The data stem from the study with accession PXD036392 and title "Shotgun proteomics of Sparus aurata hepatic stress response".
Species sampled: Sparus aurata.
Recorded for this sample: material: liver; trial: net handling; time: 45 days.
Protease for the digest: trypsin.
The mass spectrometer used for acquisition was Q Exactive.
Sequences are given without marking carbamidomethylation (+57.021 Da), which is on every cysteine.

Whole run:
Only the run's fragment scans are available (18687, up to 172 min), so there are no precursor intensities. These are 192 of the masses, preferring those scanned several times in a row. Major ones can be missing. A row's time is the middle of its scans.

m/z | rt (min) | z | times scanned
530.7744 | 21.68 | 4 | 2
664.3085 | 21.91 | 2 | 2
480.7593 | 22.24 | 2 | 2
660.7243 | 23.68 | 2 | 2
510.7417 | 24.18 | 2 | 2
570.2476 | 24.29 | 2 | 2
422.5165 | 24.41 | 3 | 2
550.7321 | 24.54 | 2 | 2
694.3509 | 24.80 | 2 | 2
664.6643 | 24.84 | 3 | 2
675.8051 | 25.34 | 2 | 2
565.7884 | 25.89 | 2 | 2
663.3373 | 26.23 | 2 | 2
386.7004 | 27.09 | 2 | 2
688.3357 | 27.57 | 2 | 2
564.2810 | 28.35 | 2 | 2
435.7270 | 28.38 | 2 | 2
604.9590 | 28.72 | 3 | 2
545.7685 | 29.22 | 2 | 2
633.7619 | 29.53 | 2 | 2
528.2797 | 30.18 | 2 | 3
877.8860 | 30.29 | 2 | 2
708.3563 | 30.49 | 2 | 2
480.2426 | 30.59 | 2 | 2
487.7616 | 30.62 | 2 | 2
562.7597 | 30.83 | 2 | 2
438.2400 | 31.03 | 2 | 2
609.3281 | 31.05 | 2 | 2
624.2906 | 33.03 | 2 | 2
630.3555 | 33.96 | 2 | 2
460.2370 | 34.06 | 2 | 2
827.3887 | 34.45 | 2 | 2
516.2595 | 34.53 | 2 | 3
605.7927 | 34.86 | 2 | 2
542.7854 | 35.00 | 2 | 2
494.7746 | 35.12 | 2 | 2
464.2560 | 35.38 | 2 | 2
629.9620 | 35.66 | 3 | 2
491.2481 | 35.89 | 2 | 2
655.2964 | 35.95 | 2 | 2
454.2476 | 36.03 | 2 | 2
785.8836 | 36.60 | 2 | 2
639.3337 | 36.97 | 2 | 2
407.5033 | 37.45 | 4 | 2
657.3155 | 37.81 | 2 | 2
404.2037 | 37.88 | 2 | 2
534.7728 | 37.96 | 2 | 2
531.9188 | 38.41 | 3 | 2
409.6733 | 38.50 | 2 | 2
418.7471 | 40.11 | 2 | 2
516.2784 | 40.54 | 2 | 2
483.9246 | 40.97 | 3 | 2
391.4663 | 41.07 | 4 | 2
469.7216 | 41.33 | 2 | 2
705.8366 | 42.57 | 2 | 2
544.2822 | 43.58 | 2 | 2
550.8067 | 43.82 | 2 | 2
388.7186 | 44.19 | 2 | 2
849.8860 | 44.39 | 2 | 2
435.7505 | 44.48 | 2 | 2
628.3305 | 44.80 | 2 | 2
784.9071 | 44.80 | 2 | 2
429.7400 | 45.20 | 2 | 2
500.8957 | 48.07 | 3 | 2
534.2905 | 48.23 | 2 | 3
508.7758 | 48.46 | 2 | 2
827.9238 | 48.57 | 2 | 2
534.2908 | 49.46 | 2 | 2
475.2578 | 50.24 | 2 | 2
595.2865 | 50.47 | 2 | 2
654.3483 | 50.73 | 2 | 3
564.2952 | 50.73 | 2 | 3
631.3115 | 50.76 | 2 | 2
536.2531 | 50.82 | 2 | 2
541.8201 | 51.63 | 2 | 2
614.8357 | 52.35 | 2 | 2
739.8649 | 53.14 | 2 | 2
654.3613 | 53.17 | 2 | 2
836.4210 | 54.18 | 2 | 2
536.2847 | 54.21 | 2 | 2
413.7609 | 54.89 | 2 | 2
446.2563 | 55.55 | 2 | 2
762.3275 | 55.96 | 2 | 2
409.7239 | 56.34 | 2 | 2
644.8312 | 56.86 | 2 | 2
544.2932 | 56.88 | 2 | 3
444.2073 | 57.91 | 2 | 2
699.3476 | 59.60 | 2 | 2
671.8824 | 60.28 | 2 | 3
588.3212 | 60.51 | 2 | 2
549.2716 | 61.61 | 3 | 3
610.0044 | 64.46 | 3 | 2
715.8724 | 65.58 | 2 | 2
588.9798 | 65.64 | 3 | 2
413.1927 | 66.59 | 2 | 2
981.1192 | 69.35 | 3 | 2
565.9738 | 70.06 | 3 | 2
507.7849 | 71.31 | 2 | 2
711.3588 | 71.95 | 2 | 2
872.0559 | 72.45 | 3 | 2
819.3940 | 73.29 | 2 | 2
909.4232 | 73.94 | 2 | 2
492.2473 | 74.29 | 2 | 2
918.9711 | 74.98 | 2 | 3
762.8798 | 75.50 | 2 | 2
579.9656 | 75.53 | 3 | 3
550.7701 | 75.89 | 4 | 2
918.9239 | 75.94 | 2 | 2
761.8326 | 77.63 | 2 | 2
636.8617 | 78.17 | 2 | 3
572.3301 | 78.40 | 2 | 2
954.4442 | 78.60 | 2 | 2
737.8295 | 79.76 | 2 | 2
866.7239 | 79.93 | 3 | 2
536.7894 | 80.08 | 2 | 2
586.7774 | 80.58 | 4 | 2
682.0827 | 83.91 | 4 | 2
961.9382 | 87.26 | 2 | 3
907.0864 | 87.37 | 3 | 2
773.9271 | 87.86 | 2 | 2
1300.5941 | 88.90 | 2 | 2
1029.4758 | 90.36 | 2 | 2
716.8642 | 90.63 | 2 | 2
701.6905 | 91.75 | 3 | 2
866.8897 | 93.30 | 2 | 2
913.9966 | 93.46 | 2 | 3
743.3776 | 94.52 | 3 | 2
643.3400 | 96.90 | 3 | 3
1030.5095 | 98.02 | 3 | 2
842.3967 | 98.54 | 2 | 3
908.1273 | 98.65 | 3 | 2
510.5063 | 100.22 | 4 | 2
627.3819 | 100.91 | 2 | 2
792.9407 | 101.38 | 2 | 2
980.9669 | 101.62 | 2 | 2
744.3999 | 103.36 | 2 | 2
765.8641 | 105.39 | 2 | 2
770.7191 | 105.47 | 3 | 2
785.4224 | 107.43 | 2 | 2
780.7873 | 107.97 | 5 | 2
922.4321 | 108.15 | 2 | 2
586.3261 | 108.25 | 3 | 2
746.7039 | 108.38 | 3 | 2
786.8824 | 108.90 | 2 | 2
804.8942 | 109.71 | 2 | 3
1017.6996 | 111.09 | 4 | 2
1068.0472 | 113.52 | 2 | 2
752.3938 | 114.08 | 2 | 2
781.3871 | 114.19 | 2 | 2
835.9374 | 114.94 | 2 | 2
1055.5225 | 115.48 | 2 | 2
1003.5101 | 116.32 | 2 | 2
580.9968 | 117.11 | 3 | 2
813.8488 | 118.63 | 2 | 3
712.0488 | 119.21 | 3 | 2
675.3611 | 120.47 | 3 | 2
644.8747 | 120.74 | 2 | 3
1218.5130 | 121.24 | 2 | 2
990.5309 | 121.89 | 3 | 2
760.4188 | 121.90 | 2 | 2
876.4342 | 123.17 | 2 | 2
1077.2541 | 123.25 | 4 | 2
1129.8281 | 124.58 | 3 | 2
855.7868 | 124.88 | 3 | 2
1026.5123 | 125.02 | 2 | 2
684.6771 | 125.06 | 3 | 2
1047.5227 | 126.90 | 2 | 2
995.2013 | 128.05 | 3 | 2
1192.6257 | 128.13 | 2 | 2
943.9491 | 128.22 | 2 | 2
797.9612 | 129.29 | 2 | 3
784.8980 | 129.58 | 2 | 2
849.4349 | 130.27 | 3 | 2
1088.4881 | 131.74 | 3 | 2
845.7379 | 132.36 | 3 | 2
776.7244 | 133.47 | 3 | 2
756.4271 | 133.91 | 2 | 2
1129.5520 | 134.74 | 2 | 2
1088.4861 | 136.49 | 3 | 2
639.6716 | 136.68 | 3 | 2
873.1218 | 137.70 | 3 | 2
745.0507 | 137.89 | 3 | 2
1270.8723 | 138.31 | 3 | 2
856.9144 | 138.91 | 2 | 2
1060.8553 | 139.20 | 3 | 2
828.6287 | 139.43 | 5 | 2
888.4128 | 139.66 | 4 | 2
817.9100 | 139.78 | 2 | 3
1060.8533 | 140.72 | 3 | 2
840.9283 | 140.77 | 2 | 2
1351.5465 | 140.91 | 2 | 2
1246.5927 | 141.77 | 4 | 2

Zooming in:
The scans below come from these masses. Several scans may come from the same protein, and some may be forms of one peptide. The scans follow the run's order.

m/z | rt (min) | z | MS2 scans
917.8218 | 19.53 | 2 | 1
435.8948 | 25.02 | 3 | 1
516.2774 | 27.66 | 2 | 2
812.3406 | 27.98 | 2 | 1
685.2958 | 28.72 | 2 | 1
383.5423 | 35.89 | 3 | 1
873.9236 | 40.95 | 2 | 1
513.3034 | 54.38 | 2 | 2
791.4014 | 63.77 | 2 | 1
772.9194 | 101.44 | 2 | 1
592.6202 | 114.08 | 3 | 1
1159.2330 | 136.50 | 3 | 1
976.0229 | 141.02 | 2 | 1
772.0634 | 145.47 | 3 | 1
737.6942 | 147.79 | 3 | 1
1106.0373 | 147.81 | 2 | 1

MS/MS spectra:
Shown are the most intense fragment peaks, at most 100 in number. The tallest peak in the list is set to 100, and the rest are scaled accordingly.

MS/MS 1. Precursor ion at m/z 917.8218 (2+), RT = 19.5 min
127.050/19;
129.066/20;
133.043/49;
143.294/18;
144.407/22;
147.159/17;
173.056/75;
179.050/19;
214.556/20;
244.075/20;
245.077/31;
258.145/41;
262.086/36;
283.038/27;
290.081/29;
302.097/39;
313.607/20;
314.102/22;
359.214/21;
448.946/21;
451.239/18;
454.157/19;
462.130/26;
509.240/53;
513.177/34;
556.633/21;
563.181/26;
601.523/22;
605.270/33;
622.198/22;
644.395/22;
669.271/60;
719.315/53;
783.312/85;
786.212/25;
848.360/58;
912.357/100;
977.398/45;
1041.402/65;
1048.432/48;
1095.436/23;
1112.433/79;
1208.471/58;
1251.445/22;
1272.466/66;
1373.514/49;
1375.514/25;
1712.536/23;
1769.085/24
Labelled peaks:
ion	m/z
y4	509.240
y5	669.271
y6	783.312
y7	912.357
y8	1041.402
y9	1112.433
y10	1272.466
y11	1373.514
b2	173.056
b3	302.097
b4	462.130
b5	563.181
y2-NH3	258.145
y5-CH4SO	605.270
y6-CH4SO	719.315
y7-CH4SO	848.360
y8-CH4SO	977.398
y9-CH4SO	1048.432
y10-CH4SO	1208.471
internal CT-H2O	244.075
internal DE	245.077
internal CT	262.086
internal EC	290.081
Imm-C(cam)	133.043
Possible identities:
  GDECTCAEENCSM(+15.99)QK (99%)
Source protein: Complement C3-like (LOC115582874, A0A671YQN5)

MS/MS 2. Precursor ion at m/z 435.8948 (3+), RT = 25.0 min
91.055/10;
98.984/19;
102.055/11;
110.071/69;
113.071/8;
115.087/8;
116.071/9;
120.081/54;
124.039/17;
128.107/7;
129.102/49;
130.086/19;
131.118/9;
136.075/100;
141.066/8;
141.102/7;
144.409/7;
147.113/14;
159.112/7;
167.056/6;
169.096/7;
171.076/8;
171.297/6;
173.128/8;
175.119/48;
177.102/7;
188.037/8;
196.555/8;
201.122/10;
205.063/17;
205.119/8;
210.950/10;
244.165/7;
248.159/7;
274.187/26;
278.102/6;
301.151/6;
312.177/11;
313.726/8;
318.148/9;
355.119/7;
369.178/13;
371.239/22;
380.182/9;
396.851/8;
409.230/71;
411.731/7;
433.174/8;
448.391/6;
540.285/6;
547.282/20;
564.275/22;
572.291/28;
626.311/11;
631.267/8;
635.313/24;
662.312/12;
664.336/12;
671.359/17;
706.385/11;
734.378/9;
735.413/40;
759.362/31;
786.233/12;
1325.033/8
Labelled peaks:
ion	m/z
y1	175.119
y2	312.177
y3	409.230
y3²⁺	205.119
y4	572.291
y5	671.359
b6	564.275
b7	635.313
b8	734.378
b2-NH3	169.096
a8	706.385
Imm-H	110.071
Imm-F	120.081
Imm-Y	136.075
Possible identities:
  KGSGSFAVYPHR (99%)
Source protein: Complement C3-like (LOC115582874, A0A671YQN5)

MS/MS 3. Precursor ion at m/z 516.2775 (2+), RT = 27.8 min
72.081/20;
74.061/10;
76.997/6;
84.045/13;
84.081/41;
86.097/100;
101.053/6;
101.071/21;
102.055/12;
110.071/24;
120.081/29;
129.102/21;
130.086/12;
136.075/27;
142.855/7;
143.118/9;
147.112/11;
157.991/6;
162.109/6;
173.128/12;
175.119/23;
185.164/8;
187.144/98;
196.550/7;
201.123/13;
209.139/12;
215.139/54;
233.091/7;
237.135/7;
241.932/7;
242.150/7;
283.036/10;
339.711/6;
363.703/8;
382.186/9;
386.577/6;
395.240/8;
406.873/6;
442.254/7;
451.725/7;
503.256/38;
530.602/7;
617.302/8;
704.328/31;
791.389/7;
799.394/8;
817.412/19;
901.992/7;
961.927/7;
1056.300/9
Labelled peaks:
ion	m/z
y1	175.119
y5	503.256
y6	617.302
y7	704.328
y8	817.412
b2	215.139
y8-H2O	799.394
a1	74.061
a2	187.144
internal IS-CO	173.128
internal IS	201.123
Imm-L/I	86.097
Possible identities:
  TLISNPSGSR (99%)
Source protein: Filamin A (flna, A0A671TL89)

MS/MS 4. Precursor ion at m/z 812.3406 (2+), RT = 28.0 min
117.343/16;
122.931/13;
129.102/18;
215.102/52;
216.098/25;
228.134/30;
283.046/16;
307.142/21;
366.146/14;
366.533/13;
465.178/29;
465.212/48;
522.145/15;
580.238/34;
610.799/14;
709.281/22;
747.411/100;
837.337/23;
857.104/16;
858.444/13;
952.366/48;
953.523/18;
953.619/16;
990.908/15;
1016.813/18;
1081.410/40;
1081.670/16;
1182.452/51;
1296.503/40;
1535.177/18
Labelled peaks:
ion	m/z
y2	307.142
y4	465.212
y5	580.238
y6	709.281
y7	837.337
y8	952.366
y9	1081.410
y10	1182.452
y11	1296.503
b2	215.102
y1-H2O	129.102
internal NT	216.098
internal IN	228.134
Possible identities:
  VDINTEDQEDGTCK (99%)
Source protein: Filamin A (flna, A0A671TL89)

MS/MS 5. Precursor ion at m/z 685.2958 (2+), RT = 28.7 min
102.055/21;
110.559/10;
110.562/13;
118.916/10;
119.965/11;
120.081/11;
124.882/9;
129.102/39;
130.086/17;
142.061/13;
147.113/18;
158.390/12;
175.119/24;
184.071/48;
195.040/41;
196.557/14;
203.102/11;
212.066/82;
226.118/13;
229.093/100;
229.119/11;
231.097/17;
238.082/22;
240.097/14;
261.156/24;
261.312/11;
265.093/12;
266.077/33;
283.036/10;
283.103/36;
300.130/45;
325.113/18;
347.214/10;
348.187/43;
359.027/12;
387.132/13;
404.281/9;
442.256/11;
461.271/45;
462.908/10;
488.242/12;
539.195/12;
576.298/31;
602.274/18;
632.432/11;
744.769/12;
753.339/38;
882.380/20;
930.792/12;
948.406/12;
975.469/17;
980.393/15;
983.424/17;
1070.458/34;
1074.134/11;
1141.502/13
Labelled peaks: -
Possible identities: not identified

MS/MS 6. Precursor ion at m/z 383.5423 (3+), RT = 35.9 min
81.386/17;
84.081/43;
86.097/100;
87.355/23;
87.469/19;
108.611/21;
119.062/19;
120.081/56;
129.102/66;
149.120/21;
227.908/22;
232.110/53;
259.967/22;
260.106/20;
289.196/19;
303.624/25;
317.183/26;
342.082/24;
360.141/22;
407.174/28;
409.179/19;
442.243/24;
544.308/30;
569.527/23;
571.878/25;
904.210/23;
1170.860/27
Labelled peaks:
ion	m/z
y5	544.308
b2	260.106
b3	407.174
y1-H2O	129.102
a2	232.110
Imm-K-NH3	84.081
Imm-F	120.081
Possible identities:
  CVFVVGPDKK (90%)
Source protein: Peroxiredoxin-6 (prdx6, A0A671V7L5)

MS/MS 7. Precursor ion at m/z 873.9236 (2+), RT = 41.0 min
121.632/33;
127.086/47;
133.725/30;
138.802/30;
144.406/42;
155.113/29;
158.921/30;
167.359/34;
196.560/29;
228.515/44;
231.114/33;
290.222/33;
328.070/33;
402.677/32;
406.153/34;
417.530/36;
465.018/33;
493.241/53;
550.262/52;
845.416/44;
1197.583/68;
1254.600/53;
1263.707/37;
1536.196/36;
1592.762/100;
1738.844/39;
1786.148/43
Labelled peaks: -
Possible identities: unknown

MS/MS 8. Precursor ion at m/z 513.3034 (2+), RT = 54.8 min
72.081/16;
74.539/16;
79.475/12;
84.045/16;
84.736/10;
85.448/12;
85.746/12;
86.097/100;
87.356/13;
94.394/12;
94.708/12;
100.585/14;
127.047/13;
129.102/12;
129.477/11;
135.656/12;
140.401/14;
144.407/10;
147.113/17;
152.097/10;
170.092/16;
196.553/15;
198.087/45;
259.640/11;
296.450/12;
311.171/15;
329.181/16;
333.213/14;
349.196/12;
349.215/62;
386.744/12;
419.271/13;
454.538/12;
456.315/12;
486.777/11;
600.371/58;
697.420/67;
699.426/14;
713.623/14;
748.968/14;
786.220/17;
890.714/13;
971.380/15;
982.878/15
Labelled peaks:
ion	m/z
y1	147.113
y3	333.213
y6	600.371
y7	697.420
y7²⁺	349.215
b3	329.181
y1-H2O	129.102
b2-H2O	198.087
b3-H2O	311.171
Imm-V	72.081
Imm-Q-NH3	84.045
Imm-L/I	86.097
Possible identities:
  QSLPPGLSVK (90%)
Source protein: Large ribosomal subunit protein eL38 (RPL38, A0A671WSG5)

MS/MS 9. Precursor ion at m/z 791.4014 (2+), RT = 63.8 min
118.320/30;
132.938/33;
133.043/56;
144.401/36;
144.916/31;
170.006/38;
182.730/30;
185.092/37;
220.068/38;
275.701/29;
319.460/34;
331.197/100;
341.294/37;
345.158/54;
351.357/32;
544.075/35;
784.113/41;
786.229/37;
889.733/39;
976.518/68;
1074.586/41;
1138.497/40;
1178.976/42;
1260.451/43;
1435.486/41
Labelled peaks:
ion	m/z
y3	331.197
y10	1074.586
b3	345.158
Imm-C(cam)	133.043
Possible identities:
  ALCYQLSTSQVPSK (60%)
Source protein: Carnitine O-acetyltransferase (CRAT, A0A671VCC0), if the peptide is right

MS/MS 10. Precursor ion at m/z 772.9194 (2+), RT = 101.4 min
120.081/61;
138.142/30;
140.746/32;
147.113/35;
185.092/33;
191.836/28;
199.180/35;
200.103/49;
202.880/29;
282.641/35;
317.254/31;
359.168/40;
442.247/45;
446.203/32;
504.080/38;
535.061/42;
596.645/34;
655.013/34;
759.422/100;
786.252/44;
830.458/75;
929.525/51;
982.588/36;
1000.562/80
Labelled peaks:
ion	m/z
y1	147.113
y7	759.422
y8	830.458
y9	929.525
y10	1000.562
b2	185.092
b4	446.203
internal PFN	359.168
Imm-F	120.081
Possible identities:
  SPFNVAVAPTVDLSK (99%)
Source protein: Filamin A (flna, A0A671TL89)

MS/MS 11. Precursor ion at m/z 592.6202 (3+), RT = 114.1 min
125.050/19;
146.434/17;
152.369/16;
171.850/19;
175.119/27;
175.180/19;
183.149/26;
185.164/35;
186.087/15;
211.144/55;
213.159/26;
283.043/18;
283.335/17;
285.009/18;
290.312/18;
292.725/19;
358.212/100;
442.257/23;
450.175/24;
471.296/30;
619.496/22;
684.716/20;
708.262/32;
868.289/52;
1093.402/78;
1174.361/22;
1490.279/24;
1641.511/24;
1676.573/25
Labelled peaks:
ion	m/z
y1	175.119
y3	450.175
y5	708.262
y6	868.289
y8	1093.402
b2	213.159
a2	185.164
internal PLF	358.212
internal IPLF	471.296
Possible identities:
  VIPLFLPQCEECDR (90%)
Source protein: Alcohol dehydrogenase 5-like (LOC115569221, A0A671YHK2)

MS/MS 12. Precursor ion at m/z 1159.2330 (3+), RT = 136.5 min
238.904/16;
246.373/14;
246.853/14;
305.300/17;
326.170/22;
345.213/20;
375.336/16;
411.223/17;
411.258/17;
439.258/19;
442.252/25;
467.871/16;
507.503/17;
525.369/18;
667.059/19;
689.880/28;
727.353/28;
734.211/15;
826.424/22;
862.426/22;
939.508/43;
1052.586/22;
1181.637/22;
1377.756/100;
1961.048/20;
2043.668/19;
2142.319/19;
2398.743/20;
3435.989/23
Labelled peaks:
ion	m/z
y3	345.213
y6	727.353
y7	826.424
y8	939.508
y9	1052.586
y10	1181.637
y12	1377.756
b8	862.426
internal PVE	326.170
Possible identities:
  VGTTENIFVECQDYTGGNIPVEIIVMNHPTK (90%)
Source protein: a variant or close relative of Complement C3-like (LOC115582874, A0A671YQN5)

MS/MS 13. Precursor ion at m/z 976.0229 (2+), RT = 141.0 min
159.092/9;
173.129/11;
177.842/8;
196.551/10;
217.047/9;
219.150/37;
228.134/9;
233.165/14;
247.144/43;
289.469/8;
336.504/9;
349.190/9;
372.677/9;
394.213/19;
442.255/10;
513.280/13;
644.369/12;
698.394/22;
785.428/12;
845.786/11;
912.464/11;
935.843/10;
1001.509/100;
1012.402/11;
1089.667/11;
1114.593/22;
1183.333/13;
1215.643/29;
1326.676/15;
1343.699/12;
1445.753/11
Labelled peaks:
ion	m/z
y8	1001.509
y9	1114.593
y10	1215.643
Possible identities:
  KNPPDLATLSTVCFFLK (60%)
Source protein: Sema domain, immunoglobulin domain (Ig), short basic domain, secreted, (semaphorin) 3Ga (sema3ga, A0A671WKU5), if the peptide is right

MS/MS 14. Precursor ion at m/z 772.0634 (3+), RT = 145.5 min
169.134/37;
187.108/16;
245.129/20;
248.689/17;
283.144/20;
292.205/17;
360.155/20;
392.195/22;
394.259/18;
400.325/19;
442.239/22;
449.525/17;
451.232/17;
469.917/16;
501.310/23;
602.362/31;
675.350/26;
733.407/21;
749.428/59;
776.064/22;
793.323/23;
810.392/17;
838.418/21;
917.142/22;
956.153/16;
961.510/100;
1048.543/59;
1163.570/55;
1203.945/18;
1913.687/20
Labelled peaks:
ion	m/z
y4	501.310
y5	602.362
y6	749.428
y8	961.510
y9	1048.543
y10	1163.570
internal VS	187.108
internal PF	245.129
internal PDF	360.155
internal PFF	392.195
internal PVSPFF	675.350
Possible identities:
  LTPVSPFFYVDSPDFTVNIR (90%)
Source protein: Complement C3-like (LOC115582874, A0A671YQN5)

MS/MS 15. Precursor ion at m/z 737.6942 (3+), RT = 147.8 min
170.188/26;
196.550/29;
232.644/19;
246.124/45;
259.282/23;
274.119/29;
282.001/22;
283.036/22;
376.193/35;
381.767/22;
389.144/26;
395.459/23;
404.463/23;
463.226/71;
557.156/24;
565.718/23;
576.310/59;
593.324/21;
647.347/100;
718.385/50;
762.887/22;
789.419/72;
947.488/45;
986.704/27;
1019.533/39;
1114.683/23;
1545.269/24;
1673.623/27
Labelled peaks:
ion	m/z
y3	376.193
y4	463.226
y5	576.310
y6	647.347
y7	718.385
y8	789.419
y10	947.488
b2	274.119
b3	389.144
a2	246.124
Possible identities:
  SWDSLAEAFSVASAAAALSSNR (90%)
Source protein: Dolichyl-diphosphooligosaccharide--protein glycosyltransferase subunit 2 (RPN2, A0A671Z421)

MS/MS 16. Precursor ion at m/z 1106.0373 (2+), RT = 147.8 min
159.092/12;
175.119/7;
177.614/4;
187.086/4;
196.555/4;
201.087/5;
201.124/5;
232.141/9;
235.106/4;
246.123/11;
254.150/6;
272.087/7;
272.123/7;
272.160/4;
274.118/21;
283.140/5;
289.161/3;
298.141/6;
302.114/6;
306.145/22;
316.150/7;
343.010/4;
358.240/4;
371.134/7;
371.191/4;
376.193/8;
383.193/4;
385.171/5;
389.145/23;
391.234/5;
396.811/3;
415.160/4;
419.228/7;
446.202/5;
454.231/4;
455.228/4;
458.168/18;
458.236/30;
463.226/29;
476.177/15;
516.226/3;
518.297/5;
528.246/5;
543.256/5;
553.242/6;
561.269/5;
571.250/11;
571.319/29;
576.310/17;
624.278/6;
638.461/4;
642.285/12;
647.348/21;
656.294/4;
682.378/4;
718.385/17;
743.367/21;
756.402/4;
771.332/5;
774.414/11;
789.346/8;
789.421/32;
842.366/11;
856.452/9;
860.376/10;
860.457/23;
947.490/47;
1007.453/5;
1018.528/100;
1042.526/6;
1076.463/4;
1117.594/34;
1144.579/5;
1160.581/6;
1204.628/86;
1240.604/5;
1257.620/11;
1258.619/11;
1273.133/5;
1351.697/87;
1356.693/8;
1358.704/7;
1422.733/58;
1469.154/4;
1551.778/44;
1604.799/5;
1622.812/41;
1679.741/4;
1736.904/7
Same neutral mass as scan 15, in a different charge state and at about the same time. Shared peaks include scan 15's b3, y3, y4, y5, y6, y7, y8 and y10.
Labelled peaks:
ion	m/z
y1	175.119
y2	289.161
y3	376.193
y4	463.226
y5	576.310
y6	647.348
y7	718.385
y8	789.421
y9	860.457
y10	947.490
y11	1018.528
y12	1117.594
y13	1204.628
y14	1351.697
y15	1422.733
y16	1551.778
y17	1622.812
b2	274.118
b3	389.145
b4	476.177
b7	789.346
b8	860.376
b9	1007.453
y4-NH3	446.202
y17-H2O	1604.799
b3-H2O	371.134
b4-H2O	458.168
b5-H2O	571.250
b6-H2O	642.285
b7-H2O	771.332
b8-H2O	842.366
b10-H2O	1076.463
a2	246.123
internal AE	201.087
internal SL	201.124
internal FS	235.106
internal SLA-H2O	254.150
internal AEA	272.123
internal SLA	272.160
internal DSL-H2O	298.141
internal WD	302.114
internal AFS	306.145
internal DSL	316.150
Imm-W	159.092
Possible identities:
  SWDSLAEAFSVASAAAALSSNR (99%)
Source protein: Dolichyl-diphosphooligosaccharide--protein glycosyltransferase subunit 2 (RPN2, A0A671Z421)

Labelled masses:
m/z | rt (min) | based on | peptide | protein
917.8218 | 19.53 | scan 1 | GDECTCAEENCSM(+15.99)QK | Complement C3-like (A0A671YQN5)
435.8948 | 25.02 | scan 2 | KGSGSFAVYPHR | Complement C3-like (A0A671YQN5)
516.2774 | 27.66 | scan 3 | TLISNPSGSR | flna
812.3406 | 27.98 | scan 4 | VDINTEDQEDGTCK | flna
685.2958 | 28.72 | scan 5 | no label | -
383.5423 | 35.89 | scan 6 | CVFVVGPDKK | prdx6
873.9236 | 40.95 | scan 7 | no label | -
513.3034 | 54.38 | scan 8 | QSLPPGLSVK | RPL38
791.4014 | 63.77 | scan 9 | ALCYQLSTSQVPSK (uncertain) | CRAT, if the peptide is right
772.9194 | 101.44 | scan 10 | SPFNVAVAPTVDLSK | flna
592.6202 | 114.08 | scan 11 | VIPLFLPQCEECDR | Alcohol dehydrogenase 5-like (A0A671YHK2)
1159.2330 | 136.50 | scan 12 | VGTTENIFVECQDYTGGNIPVEIIVMNHPTK | a variant or close relative of Complement C3-like (A0A671YQN5)
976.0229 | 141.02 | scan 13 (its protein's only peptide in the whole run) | KNPPDLATLSTVCFFLK (uncertain) | sema3ga, if the peptide is right (rests on one peptide)
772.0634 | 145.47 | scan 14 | LTPVSPFFYVDSPDFTVNIR | Complement C3-like (A0A671YQN5)
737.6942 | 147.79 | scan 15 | SWDSLAEAFSVASAAAALSSNR | RPN2
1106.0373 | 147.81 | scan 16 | SWDSLAEAFSVASAAAALSSNR | RPN2

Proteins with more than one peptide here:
- Scans 1, 2, 12 and 14: 4 peptides of Complement C3-like (LOC115582874, A0A671YQN5) or of its close relatives.
- Scans 3, 4 and 10: 3 peptides of Filamin A (flna, A0A671TL89). These scans cover residues 961-975, 1228-1237 and 2007-2020 of its 2561 residues.